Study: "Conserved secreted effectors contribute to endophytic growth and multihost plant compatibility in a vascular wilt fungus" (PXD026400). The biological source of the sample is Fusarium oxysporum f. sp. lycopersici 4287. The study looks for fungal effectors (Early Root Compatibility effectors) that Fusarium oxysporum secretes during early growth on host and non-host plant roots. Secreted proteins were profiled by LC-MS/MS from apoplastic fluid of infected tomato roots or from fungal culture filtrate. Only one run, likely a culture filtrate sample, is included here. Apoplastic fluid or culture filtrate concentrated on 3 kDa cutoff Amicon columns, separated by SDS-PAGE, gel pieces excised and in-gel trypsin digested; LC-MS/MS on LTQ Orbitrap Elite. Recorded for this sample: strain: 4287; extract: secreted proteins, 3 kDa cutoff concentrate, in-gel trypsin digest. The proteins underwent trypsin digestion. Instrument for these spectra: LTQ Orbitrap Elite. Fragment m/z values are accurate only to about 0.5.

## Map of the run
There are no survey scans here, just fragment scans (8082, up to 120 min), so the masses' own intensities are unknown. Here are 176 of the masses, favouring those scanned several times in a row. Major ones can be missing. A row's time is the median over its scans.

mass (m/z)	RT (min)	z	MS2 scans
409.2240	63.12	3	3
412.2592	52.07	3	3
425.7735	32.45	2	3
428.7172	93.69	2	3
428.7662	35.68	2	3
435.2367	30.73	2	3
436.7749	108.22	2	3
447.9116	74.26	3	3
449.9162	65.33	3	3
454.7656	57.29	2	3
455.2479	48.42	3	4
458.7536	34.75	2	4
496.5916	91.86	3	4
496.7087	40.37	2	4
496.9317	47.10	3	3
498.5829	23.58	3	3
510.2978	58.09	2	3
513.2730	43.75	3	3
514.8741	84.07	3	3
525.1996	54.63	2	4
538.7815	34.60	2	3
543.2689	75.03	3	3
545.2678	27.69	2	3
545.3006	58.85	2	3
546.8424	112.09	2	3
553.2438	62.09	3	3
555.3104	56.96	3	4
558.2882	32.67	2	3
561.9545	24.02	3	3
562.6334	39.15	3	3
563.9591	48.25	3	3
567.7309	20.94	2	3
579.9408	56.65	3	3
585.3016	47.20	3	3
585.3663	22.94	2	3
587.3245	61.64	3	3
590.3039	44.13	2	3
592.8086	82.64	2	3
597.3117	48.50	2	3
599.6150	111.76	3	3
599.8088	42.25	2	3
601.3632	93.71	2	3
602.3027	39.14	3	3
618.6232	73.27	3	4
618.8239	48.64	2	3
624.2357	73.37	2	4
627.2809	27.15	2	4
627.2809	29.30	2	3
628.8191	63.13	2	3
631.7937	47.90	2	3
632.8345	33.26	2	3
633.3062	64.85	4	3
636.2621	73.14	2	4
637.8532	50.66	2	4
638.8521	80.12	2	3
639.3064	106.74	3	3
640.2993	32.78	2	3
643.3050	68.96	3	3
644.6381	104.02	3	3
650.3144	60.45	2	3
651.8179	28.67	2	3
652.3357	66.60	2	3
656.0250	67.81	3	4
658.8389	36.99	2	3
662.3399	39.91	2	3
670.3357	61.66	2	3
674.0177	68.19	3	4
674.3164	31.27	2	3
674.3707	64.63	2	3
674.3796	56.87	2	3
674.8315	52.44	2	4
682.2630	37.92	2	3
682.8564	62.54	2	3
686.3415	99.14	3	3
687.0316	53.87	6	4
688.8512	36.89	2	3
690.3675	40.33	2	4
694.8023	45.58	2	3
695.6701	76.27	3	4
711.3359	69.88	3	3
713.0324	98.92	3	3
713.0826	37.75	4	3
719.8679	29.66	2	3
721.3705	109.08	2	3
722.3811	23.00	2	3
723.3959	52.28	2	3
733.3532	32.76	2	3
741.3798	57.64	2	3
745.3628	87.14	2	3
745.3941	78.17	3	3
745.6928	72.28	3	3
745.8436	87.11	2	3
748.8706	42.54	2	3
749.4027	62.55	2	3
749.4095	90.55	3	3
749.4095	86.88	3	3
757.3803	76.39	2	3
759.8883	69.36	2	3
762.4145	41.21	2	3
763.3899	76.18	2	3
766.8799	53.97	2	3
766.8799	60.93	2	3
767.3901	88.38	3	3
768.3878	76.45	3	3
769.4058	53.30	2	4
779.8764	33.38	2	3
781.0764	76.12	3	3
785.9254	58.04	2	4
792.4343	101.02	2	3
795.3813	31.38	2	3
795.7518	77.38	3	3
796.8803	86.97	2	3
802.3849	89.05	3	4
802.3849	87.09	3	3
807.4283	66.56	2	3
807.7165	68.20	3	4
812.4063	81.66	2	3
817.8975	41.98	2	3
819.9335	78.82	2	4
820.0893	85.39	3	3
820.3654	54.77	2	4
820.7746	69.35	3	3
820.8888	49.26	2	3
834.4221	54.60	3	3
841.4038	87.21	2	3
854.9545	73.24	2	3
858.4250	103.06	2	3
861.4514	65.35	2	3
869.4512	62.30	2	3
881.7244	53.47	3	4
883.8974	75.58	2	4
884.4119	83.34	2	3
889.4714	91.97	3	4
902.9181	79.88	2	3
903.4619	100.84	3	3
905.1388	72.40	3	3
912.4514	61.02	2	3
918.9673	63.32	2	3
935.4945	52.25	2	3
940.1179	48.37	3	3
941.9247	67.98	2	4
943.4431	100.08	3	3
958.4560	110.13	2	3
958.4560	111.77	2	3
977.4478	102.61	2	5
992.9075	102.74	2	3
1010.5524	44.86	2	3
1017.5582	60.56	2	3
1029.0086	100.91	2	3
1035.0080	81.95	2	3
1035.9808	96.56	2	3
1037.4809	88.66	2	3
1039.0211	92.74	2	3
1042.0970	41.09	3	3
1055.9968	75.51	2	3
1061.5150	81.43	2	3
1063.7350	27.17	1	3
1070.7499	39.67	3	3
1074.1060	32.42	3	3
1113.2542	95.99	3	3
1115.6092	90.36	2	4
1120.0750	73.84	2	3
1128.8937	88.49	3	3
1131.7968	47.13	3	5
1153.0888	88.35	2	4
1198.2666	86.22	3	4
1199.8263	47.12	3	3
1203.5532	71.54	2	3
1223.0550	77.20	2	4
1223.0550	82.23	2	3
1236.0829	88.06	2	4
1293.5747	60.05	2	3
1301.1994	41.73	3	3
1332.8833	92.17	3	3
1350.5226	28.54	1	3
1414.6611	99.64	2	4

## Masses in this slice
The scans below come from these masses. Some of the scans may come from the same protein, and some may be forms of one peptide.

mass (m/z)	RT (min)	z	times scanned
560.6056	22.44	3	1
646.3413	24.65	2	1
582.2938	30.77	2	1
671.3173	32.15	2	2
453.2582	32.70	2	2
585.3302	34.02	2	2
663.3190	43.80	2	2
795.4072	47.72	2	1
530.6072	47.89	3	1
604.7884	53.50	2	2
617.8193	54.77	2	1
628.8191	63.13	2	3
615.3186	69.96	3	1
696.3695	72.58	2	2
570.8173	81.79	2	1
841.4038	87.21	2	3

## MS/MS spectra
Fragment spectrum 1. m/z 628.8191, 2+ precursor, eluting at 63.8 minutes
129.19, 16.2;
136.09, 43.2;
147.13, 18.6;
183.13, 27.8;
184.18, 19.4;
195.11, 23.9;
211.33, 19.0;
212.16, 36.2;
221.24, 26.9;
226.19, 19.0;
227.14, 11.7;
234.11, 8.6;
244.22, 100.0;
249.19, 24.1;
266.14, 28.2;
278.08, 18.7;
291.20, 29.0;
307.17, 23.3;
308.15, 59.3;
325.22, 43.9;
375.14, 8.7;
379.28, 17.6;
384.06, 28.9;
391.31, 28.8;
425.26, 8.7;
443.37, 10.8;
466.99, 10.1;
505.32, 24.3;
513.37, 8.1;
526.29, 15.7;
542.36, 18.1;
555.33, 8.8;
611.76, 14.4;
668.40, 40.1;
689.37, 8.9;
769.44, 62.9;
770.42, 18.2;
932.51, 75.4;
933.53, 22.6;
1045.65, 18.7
Match: NPLYTYNFPK
Reliability: very high
From: Tyrosinase copper-binding domain-containing protein (FOXG_06218, A0A0J9UYA5)
Peak identities: y2 (244.22), y7 (932.51), y6 (769.44), b3-17 (308.15), b3 (325.22), immonium Y (136.09), y5 (668.40), b2 (212.16), y3 (391.31), y4 (505.32), b2-17 (195.11), b3-18 (307.17), y7 M+1 (933.53), y2-18 (226.19), y8 (1045.65), y1 (147.13), y6 M+1 (770.42), y1-18 (129.19), y7^2 (466.99)

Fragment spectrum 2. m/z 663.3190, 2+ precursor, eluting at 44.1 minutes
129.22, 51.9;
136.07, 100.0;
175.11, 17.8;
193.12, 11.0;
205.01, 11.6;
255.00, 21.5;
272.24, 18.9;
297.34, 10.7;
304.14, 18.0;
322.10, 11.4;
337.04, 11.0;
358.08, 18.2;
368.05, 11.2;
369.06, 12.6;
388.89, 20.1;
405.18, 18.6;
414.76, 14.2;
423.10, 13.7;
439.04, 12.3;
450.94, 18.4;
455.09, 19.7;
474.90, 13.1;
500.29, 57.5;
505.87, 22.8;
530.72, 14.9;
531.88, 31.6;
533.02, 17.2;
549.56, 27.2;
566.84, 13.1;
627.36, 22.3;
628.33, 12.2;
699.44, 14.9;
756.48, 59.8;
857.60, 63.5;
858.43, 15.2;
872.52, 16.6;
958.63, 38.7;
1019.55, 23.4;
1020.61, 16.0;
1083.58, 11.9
Match: FGYTTGAQPMPR
Reliability: very high
From: Cell wall protein PhiA (FOXG_11567, A0A0J9VM00)
Peak identities: immonium Y (136.07), y8 (857.60), y7 (756.48), y4 (500.29), y9 (958.63), b6 (627.36), y2 (272.24), y1 (175.11), y8 M+1 (858.43), y6 (699.44)

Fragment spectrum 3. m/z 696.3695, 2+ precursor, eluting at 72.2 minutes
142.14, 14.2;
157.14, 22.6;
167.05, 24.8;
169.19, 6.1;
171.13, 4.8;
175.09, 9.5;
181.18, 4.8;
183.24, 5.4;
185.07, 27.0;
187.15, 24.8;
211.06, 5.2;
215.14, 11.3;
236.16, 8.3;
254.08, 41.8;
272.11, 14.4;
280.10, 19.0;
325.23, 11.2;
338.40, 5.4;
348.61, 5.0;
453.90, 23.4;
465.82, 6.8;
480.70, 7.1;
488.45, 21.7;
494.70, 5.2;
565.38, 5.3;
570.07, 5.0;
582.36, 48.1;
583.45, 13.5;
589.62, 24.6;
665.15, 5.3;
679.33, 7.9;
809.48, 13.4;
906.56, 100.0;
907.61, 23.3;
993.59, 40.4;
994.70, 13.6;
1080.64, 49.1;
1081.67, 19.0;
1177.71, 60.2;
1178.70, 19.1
Match: ITPSSPLNPFYR
Reliability: very high
From: Tyrosinase copper-binding domain-containing protein (FOXG_06218, A0A0J9UYA5)
Peak identities: y7 (906.56), y10 (1177.71), y9 (1080.64), y4 (582.36), y8 (993.59), a2 (187.15), y10^2 (589.62), y7^2 (453.90), b9 (907.61), y1-18 (157.14), y8-18^2 (488.45), y10 M+1 (1178.70), y9 M+1 (1081.67), y8 M+1 (994.70), y6 (809.48), b2 (215.14), y1 (175.09), y5-17 (679.33), y2 (338.40)

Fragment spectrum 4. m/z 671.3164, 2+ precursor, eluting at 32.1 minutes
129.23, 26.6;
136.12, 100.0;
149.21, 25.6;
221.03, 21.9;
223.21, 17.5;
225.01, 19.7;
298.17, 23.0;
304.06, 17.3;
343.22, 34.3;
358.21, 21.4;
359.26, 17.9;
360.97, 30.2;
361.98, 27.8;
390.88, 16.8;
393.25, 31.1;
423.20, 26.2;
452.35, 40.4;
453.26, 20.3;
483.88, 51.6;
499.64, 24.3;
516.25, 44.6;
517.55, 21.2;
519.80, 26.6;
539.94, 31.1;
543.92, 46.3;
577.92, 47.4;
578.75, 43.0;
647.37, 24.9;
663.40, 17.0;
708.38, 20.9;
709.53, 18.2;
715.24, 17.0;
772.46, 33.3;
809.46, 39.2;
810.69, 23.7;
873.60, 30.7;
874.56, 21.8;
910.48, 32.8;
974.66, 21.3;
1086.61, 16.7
Compared with scan 2, this peptide measures about 15.99 Da heavier. Moved by the same mass: that scan's y4 to 516.25, y6 to 715.24, y7 to 772.46, y8 to 873.60, y9 to 974.66.
Match: FGYTTGAQPM(ox)PR
Reliability: high
From: Cell wall protein PhiA (FOXG_11567, A0A0J9VM00)
Peak identities: immonium Y (136.12), y4 (516.25), y7 (772.46), y8 (873.60), y8 M+1 (874.56), y6^2 (358.21), y9 (974.66), y6 (715.24)

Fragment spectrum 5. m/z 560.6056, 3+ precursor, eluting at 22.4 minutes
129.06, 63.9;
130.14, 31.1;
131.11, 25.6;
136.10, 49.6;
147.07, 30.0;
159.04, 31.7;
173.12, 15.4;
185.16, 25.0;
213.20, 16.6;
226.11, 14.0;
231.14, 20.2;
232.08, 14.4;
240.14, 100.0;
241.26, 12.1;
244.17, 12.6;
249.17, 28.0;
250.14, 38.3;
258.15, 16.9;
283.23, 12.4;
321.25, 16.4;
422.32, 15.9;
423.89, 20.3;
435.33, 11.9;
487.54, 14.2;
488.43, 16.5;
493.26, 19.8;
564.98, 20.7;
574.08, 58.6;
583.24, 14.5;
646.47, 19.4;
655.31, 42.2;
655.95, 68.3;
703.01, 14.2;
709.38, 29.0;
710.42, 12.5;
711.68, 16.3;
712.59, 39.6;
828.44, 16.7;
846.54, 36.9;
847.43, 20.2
Match: GTVLYGDKHTDATACK
Reliability: very high
From: Ricin B lectin domain-containing protein (FOXG_05199, A0A0J9UUW8)
Peak identities: b3-18 (240.14), y1-18 (129.06), y11^2 (574.08), immonium Y (136.10), y12^2 (655.31), y2 (250.14), y8 (846.54), b2 (159.04), y1 (147.07), y7 (709.38), y11-18^2 (564.98), y8^2 (423.89), y8 M+1 (847.43), y5 (493.26), y12-18^2 (646.47), b3 (258.15), y3 (321.25), y13^2 (711.68), y4 (422.32), y13-18^2 (703.01), y7 M+1 (710.42)

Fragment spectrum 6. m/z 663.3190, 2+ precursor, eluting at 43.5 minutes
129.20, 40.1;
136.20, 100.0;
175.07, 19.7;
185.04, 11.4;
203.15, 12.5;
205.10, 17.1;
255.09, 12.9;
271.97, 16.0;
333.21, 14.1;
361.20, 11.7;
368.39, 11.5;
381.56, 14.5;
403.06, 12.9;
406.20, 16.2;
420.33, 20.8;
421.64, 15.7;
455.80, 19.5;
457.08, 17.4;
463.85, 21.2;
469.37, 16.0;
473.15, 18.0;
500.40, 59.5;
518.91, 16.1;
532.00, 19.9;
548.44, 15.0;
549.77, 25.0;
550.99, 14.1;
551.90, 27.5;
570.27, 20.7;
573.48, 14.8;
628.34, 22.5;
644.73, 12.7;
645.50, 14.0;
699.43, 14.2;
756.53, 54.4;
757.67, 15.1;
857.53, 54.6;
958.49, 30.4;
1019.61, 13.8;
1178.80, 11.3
The same precursor as scan 2. Recurring here: scan 2's y1, y2, y4, y6, y7, y8 and y9.
Match: FGYTTGAQPMPR
Reliability: very high
From: Cell wall protein PhiA (FOXG_11567, A0A0J9VM00)
Peak identities: immonium Y (136.20), y4 (500.40), y8 (857.53), y7 (756.53), y9 (958.49), y5 (628.34), y8-18^2 (420.33), b5 (570.27), y1 (175.07), b2 (205.10), y2 (271.97), b4 (469.37), y7 M+1 (757.67), y6 (699.43), y2-17 (255.09), y3 (403.06), b3 (368.39), y11 (1178.80)

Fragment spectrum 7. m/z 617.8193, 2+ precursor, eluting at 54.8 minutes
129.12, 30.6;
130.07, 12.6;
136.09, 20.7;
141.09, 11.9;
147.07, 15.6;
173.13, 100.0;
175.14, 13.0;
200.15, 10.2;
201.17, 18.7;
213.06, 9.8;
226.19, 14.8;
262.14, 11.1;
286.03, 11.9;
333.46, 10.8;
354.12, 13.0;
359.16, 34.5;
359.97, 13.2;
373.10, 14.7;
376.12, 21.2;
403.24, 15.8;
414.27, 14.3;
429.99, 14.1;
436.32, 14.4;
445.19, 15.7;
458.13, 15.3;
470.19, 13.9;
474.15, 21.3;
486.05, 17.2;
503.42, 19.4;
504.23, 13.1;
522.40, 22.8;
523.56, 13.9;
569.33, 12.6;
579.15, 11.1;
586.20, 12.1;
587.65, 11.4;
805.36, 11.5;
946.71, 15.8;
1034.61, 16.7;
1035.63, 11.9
Match: SIGDIQVYPDK
Reliability: very high
From: Elongation factor 2 (BFJ68_g7291, A0A420R8G6)
Peak identities: a2 (173.13), y3 (359.16), y1-18 (129.12), y4 (522.40), immonium Y (136.09), b2 (201.17), b5 (486.05), y9 (1034.61), y1 (147.07), b4 (373.10), y9 M+1 (1035.63), y2 (262.14)

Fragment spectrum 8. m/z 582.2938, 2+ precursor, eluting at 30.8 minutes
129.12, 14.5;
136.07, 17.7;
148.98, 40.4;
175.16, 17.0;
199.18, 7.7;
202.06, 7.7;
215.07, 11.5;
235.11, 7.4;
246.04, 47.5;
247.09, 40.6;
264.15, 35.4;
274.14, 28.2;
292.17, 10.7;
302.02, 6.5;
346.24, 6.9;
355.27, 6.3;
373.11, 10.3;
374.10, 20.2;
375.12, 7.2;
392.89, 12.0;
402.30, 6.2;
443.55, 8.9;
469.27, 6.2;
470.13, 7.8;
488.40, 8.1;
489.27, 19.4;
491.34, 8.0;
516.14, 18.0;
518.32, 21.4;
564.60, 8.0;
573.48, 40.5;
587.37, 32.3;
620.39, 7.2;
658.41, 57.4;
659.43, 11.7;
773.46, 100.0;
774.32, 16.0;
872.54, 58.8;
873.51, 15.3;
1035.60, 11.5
Match: QYVDAANNLR
Reliability: very high
From: Tyrosinase copper-binding domain-containing protein (FOXG_06218, A0A0J9UYA5)
Peak identities: y7 (773.46), y8 (872.54), y6 (658.41), precursor-18^2 (573.48), a2 (264.15), y5 (587.37), b2-18 (274.14), y9^2 (518.32), b3-17 (374.10), b4-17 (489.27), y4 (516.14), immonium Y (136.07), y1 (175.16), y7 M+1 (774.32), y8 M+1 (873.51), y6 M+1 (659.43), y9 (1035.60), b2 (292.17), b3-18 (373.11), b4-18 (488.40), a6 (620.39), b3-17 M+1 (375.12), y3 (402.30)

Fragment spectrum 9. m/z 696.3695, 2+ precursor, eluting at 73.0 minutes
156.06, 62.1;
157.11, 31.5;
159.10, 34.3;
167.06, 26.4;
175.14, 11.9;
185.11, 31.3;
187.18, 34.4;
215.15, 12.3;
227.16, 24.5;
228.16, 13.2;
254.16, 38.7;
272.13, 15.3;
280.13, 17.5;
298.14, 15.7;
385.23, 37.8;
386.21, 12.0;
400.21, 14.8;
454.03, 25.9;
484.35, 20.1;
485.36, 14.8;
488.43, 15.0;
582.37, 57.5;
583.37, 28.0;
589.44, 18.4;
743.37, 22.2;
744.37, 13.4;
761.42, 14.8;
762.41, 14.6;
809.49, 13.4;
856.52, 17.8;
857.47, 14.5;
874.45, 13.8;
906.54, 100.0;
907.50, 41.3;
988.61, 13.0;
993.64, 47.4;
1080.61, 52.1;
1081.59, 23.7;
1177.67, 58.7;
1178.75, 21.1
The same precursor as scan 3. Shared peaks include that scan's y4, y6, y7, y7^2, y8, y9, y10 and y10^2.
Match: ITPSSPLNPFYR
Reliability: very high
From: Tyrosinase copper-binding domain-containing protein (FOXG_06218, A0A0J9UYA5)
Peak identities: y7 (906.54), y10 (1177.67), y4 (582.37), y9 (1080.61), y8 (993.64), a2 (187.18), b6 (583.37), y7^2 (454.03), y9 M+1 (1081.59), y10 M+1 (1178.75), y10^2 (589.44), y8-18^2 (488.43), y3 (485.36), y6 (809.49), b2 (215.15), y1 (175.14)

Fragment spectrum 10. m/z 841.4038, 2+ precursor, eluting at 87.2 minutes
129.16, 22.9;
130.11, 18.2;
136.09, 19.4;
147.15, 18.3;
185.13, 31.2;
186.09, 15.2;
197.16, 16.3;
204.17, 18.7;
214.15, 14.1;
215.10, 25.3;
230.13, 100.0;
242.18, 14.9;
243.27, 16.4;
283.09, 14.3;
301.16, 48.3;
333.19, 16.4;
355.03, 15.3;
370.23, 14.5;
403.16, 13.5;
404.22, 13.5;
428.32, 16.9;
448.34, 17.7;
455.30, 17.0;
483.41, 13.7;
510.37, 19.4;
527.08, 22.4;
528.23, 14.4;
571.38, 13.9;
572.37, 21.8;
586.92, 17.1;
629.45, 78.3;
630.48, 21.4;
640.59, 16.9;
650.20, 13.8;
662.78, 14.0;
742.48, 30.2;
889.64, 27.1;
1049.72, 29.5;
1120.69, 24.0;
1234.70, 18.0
Match: DNAFNAC(cam)FLGPSGALK
Reliability: very high
From: Ricin B lectin domain-containing protein (FOXG_05199, A0A0J9UUW8)
Peak identities: b2 (230.13), y7 (629.45), b3 (301.16), y8 (742.48), y10 (1049.72), y9 (889.64), y11 (1120.69), y1-18 (129.16), y6 (572.37), y7 M+1 (630.48), y1 (147.15), y12 (1234.70), b4 (448.34), y2-17 (243.27), y2-18 (242.18), y4-18 (370.23), b3-18 (283.09)

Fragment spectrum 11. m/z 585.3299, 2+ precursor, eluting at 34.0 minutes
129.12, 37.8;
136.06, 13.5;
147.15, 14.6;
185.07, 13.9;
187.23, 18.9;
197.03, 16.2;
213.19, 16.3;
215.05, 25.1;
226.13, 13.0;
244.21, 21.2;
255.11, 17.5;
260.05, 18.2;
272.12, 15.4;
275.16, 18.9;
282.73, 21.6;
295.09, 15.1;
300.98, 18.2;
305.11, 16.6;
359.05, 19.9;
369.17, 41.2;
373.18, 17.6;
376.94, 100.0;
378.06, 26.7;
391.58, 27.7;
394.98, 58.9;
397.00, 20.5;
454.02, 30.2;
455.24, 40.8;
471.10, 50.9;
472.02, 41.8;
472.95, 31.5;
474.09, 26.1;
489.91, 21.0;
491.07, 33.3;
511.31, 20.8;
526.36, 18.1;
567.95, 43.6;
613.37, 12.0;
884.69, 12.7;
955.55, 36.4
Match: LTAGTLSAPNPK
Reliability: very high
From: Peptide hydrolase (FOXG_11973, A0A0J9VMH8)
Peak identities: y4 (455.24), y1-18 (129.12), y10 (955.55), b2 (215.05), y2 (244.21), a2 (187.23), y5 (526.36), b2-18 (197.03), y1 (147.15), y2-18 (226.13), y9 (884.69), y6 (613.37)

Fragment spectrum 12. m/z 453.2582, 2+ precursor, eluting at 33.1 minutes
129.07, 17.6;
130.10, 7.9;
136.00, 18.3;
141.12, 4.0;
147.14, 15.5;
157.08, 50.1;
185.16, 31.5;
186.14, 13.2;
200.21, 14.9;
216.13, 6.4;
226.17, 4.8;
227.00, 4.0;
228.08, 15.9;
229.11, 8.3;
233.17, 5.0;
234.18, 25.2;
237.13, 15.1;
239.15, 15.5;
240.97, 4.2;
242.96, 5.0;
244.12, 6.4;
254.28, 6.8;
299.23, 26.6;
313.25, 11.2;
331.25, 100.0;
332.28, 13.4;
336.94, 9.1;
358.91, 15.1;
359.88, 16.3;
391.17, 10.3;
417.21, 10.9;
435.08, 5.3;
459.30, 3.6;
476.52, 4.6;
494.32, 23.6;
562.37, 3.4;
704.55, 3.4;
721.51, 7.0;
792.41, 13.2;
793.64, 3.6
Match: LANLYPSK
Reliability: very high
From: Tyrosinase copper-binding domain-containing protein (FOXG_06218, A0A0J9UYA5)
Peak identities: y3 (331.25), a2 (157.08), b2 (185.16), b3 (299.23), y2 (234.18), y4 (494.32), immonium Y (136.00), y1-18 (129.07), y1 (147.14), y7 (792.41), y3-18 (313.25), y6 (721.51), y2-18 (216.13)

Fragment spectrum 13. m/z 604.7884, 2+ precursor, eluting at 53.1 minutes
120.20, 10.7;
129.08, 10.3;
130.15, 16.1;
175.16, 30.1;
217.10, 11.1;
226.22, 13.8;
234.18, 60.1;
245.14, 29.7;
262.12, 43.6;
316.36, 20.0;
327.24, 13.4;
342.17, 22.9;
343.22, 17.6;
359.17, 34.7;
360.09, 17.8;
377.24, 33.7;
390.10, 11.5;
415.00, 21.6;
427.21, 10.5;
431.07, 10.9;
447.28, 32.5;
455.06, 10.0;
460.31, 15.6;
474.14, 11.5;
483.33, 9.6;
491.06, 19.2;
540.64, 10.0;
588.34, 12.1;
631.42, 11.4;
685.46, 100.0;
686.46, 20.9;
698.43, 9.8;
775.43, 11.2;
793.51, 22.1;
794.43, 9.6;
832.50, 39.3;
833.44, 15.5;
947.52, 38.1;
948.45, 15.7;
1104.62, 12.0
Match: NFDFPQTPSR
Reliability: very high
From: Crh-like protein (FOXG_10325, A0A0J9WPZ5)
Peak identities: y6 (685.46), a2 (234.18), y2 or b2 (262.12), y7 (832.50), y8 (947.52), y3 or b3-18 (359.17), b3 (377.24), y1 (175.16), b2-17 or y2-17 (245.14), y3-17 (342.17), y6 M+1 (686.46), y8 M+1 (948.45), y4 (460.31), y5 (588.34), immonium F (120.20)

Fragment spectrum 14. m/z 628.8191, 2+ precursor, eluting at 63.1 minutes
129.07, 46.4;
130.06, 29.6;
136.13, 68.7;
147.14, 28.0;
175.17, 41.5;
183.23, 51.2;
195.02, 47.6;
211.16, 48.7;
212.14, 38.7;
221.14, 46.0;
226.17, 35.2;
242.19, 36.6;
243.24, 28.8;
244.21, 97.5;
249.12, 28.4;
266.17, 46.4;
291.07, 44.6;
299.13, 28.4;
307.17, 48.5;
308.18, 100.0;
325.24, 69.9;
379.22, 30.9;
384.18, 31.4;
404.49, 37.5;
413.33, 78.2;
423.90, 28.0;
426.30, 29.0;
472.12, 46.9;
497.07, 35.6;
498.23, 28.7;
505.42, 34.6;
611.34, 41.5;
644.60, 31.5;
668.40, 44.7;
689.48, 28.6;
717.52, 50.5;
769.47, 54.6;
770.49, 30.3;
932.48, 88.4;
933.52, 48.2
Same precursor as scan 1. Shared peaks include that scan's b3, y1, y2, y4, y5, y6 and y7.
Match: NPLYTYNFPK
Reliability: very high
From: Tyrosinase copper-binding domain-containing protein (FOXG_06218, A0A0J9UYA5)
Peak identities: b3-17 (308.18), y2 (244.21), y7 (932.48), b3 (325.24), immonium Y (136.13), y6 (769.47), b3-18 (307.17), y7 M+1 (933.52), y5 (668.40), y2-18 (226.17), y4 (505.42), y6 M+1 (770.49), y1 (147.14)

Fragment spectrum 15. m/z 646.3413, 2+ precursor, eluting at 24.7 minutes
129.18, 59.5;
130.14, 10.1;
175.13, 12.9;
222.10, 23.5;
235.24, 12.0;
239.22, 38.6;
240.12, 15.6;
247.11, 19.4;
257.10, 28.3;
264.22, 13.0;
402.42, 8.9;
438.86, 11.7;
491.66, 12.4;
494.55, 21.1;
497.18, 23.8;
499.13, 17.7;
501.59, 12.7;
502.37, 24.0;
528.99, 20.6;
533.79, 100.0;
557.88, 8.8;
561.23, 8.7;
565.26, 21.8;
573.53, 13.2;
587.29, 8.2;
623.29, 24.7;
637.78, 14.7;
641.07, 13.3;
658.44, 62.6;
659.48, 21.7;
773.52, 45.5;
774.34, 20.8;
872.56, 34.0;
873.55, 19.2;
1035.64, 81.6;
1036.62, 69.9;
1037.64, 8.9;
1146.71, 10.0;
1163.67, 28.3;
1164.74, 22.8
Compared with scan 8, this peptide measures about 128.10 Da heavier. Shared peaks include that scan's y1, y3, y5, y6, y7, y8 and y9.
Match: KQYVDAANNLR
Reliability: very high
From: Tyrosinase copper-binding domain-containing protein (FOXG_06218, A0A0J9UYA5)
Peak identities: y9 (1035.64), y6 (658.44), y7 (773.52), b2-18 (239.22), y8 (872.56), b2 (257.10), y10 (1163.67), b4-17 (502.37), y10 M+1 (1164.74), y6 M+1 (659.48), y7 M+1 (774.34), y8 M+1 (873.55), y10-18^2 (573.53), y1 (175.13), y10-17 (1146.71), y3 (402.42), y5 (587.29)

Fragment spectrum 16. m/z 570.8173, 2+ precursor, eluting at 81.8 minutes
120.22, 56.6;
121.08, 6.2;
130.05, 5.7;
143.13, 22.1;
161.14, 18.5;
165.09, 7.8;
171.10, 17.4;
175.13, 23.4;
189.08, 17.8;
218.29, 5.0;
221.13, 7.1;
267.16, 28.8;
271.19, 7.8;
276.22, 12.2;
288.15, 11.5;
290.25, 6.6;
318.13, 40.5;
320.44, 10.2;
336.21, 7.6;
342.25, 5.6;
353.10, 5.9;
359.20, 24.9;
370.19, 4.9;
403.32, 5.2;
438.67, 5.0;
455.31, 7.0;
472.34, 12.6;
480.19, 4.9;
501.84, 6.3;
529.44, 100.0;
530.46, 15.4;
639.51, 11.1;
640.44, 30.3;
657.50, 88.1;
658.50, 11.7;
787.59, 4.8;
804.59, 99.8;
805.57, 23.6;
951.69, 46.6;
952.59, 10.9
Match: STFFQGLALR picked at isotope +1
Reliability: very high
From: Cell wall protein PhiA (FOXG_11567, A0A0J9VM00)
Peak identities: y5 (529.44), y7 (804.59), y6 (657.50), immonium F (120.22), y8 (951.69), b3-18 (318.13), y3 (359.20), y7 M+1 (805.57), y1 (175.13), a2 (161.14), b2 (189.08), b2-18 (171.10), y5 M+1 (530.46), y4 (472.34), y6 M+1 (658.50), y2 (288.15), y8 M+1 (952.59), y2-17 (271.19), b3 (336.21), y3-17 (342.25), y7-17 (787.59)

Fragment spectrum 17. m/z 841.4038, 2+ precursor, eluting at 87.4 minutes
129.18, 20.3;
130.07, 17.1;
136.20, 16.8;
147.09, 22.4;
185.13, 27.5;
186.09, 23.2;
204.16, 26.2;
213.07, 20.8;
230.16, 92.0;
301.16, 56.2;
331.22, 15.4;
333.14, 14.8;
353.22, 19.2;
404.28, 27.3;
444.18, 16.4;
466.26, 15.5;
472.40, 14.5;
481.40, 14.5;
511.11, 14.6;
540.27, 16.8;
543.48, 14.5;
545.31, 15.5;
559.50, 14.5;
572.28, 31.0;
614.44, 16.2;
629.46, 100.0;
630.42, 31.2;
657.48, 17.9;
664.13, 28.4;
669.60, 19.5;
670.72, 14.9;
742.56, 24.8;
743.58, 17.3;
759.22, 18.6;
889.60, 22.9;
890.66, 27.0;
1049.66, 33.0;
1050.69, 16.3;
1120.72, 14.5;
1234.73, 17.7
Same precursor as scan 10 and at about the same time. Shared peaks include that scan's y1, y6, y7, y8, y9, y10, y11 and y12.
Match: DNAFNAC(cam)FLGPSGALK
Reliability: very high
From: Ricin B lectin domain-containing protein (FOXG_05199, A0A0J9UUW8)
Peak identities: y7 (629.46), b2 (230.16), b3 (301.16), y10 (1049.66), y7 M+1 (630.42), y6 (572.28), y8 (742.56), y9 (889.60), y1 (147.09), b2-17 (213.07), y1-18 (129.18), y12 (1234.73), y10 M+1 (1050.69), b5-17 (545.31), y3 (331.22), y11 (1120.72)

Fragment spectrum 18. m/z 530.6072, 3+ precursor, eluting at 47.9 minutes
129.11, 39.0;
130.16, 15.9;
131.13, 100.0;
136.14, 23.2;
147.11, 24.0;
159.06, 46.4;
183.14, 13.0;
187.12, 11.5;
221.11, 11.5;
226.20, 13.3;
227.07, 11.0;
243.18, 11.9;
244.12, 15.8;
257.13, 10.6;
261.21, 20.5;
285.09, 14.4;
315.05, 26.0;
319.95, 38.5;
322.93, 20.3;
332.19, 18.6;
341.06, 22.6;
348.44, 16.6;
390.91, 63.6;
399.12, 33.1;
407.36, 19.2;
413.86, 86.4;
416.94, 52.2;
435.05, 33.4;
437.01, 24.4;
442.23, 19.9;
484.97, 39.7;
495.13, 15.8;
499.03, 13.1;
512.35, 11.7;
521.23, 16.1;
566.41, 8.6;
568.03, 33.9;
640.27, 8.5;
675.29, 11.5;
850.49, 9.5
Match: SASPIHFNYIQANK
Reliability: very high
From: Cell wall protein PhiA (FOXG_11567, A0A0J9VM00)
Peak identities: a2 (131.13), y10^3 (416.94), b2 (159.06), y1-18 (129.11), y9^2 (568.03), y1 (147.11), immonium Y (136.14), y2 (261.21), y4-18 (442.23), y3 (332.19), y2-17 (244.12), y2-18 (243.18), y7 (850.49)

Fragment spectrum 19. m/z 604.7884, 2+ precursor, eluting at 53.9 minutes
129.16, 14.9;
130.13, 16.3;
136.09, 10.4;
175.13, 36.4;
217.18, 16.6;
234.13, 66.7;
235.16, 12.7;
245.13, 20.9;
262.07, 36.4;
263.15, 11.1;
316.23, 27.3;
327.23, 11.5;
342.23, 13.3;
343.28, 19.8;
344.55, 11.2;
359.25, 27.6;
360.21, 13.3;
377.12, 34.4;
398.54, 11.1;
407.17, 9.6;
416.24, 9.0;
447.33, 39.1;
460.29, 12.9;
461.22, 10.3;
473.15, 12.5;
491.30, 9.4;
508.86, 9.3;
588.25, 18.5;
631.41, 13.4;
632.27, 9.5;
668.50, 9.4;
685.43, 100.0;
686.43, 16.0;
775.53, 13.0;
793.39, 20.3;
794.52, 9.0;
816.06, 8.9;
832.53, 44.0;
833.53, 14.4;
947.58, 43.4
Same precursor as scan 13. Shared peaks include that scan's b3, y1, y4, y5, y6, y7 and y8.
Match: NFDFPQTPSR
Reliability: very high
From: Crh-like protein (FOXG_10325, A0A0J9WPZ5)
Peak identities: y6 (685.43), a2 (234.13), y7 (832.53), y8 (947.58), y1 (175.13), b2 or y2 (262.07), b3 (377.12), y3 (359.25), b2-17 or y2-17 (245.13), y6^2 (343.28), y5 (588.25), y6 M+1 (686.43), y7 M+1 (833.53), y3-17 (342.23), y4 (460.29)

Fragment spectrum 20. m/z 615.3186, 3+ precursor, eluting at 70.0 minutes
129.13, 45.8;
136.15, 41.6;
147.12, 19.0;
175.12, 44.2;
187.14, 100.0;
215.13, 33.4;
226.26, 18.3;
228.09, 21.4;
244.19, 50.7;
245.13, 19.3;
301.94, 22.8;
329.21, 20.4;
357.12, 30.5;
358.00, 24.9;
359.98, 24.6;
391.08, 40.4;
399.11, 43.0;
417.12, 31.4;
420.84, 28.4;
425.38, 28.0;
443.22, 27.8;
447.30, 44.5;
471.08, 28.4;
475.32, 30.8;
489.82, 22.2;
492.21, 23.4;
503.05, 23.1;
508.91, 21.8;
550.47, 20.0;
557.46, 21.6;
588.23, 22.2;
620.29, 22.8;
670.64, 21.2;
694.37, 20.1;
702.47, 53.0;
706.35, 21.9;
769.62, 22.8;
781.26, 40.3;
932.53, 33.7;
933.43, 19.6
Against scan 1, the neutral mass is about 587.31 Da heavier. The peaks in common include that scan's y1, y2, y3, y6 and y7.
Match: TINMKNPLYTYNFPK
Reliability: very high
From: Tyrosinase copper-binding domain-containing protein (FOXG_06218, A0A0J9UYA5)
Peak identities: a2 (187.14), b6 (702.47), y2 (244.19), y1-18 (129.13), immonium Y (136.15), y3 (391.08), y7 (932.53), b2 (215.13), b4-17 (443.22), y6 (769.62), b5 (588.23), b11^2 (670.64), b3 (329.21), y7 M+1 (933.43), y1 (147.12), y2-18 (226.26)

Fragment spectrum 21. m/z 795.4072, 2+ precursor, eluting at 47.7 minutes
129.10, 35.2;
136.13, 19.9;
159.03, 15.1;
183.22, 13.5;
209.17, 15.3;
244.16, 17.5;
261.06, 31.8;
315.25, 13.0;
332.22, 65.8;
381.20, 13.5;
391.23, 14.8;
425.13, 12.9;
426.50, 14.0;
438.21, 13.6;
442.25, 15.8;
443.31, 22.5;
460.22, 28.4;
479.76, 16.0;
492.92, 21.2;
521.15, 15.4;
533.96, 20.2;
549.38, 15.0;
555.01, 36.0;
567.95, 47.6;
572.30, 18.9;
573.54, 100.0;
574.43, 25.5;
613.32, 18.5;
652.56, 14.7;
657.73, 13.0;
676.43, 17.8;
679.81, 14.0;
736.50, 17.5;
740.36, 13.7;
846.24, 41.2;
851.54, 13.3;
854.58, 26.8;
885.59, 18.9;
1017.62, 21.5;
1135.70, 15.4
Same neutral mass as scan 18, at another charge and at about the same time. The peaks in common include scan 18's b2, y2, y3 and y9^2.
Match: SASPIHFNYIQANK
Reliability: very high
From: Cell wall protein PhiA (FOXG_11567, A0A0J9VM00)
Peak identities: y5 (573.54), y3 (332.22), y9^2 (567.95), y1-18 (129.10), y2 (261.06), y4 (460.22), b8 (854.58), y5 M+1 (574.43), y4-17 (443.31), b9 (1017.62), immonium Y (136.13), y6 (736.50), y2-17 (244.16), y4-18 (442.25), b2 (159.03), b7 (740.36), b5-18 (438.21), a4 or y3-17 (315.25)

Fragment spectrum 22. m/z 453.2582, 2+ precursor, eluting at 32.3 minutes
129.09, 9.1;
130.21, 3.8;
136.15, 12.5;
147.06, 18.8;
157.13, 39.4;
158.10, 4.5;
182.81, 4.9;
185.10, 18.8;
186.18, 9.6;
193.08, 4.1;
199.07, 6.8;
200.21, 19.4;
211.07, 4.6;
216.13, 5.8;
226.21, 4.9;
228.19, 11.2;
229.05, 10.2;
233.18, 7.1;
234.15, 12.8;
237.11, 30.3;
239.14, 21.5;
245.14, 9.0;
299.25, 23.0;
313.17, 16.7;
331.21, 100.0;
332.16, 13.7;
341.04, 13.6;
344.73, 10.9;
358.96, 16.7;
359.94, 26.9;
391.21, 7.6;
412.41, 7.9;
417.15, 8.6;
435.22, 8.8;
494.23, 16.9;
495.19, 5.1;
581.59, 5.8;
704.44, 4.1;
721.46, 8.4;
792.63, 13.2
The same precursor as scan 12. Recurring here: that scan's b2, b3, y1, y2, y3, y4 and y6.
Match: LANLYPSK
Reliability: very high
From: Tyrosinase copper-binding domain-containing protein (FOXG_06218, A0A0J9UYA5)
Peak identities: y3 (331.21), a2 (157.13), b3 (299.25), y1 (147.06), b2 (185.10), y4 (494.23), y3-18 (313.17), y2 (234.15), immonium Y (136.15), y1-18 (129.09), y6 (721.46), b4 (412.41), y2-18 (216.13), y4 M+1 (495.19), y6-17 (704.44)

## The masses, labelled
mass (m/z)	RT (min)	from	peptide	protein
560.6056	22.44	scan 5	GTVLYGDKHTDATACK	Ricin B lectin domain-containing protein (A0A0J9UUW8)
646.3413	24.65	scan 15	KQYVDAANNLR	Tyrosinase copper-binding domain-containing protein (A0A0J9UYA5)
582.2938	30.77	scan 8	QYVDAANNLR	Tyrosinase copper-binding domain-containing protein (A0A0J9UYA5)
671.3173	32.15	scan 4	FGYTTGAQPM(ox)PR	Cell wall protein PhiA (A0A0J9VM00)
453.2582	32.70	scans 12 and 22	LANLYPSK	Tyrosinase copper-binding domain-containing protein (A0A0J9UYA5)
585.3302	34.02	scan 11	LTAGTLSAPNPK	Peptide hydrolase (A0A0J9VMH8)
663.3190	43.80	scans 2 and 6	FGYTTGAQPMPR	Cell wall protein PhiA (A0A0J9VM00)
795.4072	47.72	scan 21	SASPIHFNYIQANK	Cell wall protein PhiA (A0A0J9VM00)
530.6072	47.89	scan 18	SASPIHFNYIQANK	Cell wall protein PhiA (A0A0J9VM00)
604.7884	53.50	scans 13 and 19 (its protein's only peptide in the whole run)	NFDFPQTPSR	Crh-like protein (A0A0J9WPZ5) (rests on one peptide)
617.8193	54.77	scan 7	SIGDIQVYPDK	Elongation factor 2 (A0A420R8G6)
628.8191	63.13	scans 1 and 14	NPLYTYNFPK	Tyrosinase copper-binding domain-containing protein (A0A0J9UYA5)
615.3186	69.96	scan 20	TINMKNPLYTYNFPK	Tyrosinase copper-binding domain-containing protein (A0A0J9UYA5)
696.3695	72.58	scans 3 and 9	ITPSSPLNPFYR	Tyrosinase copper-binding domain-containing protein (A0A0J9UYA5)
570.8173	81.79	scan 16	STFFQGLALR picked at isotope +1	Cell wall protein PhiA (A0A0J9VM00)
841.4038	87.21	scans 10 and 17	DNAFNAC(cam)FLGPSGALK	Ricin B lectin domain-containing protein (A0A0J9UUW8)

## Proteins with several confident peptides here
- Scans 1, 3, 8, 9, 12, 14, 15, 20 and 22: 6 peptides of Tyrosinase copper-binding domain-containing protein (FOXG_06218, A0A0J9UYA5). These scans cover residues 135-142, 145-155, 187-201 and 339-350 of its 572 residues.
- Scans 2, 4, 6, 16, 18 and 21: 3 peptides of Cell wall protein PhiA (FOXG_11567, A0A0J9VM00). These scans cover residues 29-52 and 108-119 of its 197 residues.
- Scans 5, 10 and 17: 2 peptides of Ricin B lectin domain-containing protein (FOXG_05199, A0A0J9UUW8). These scans cover residues 74-89 and 131-146 of its 164 residues.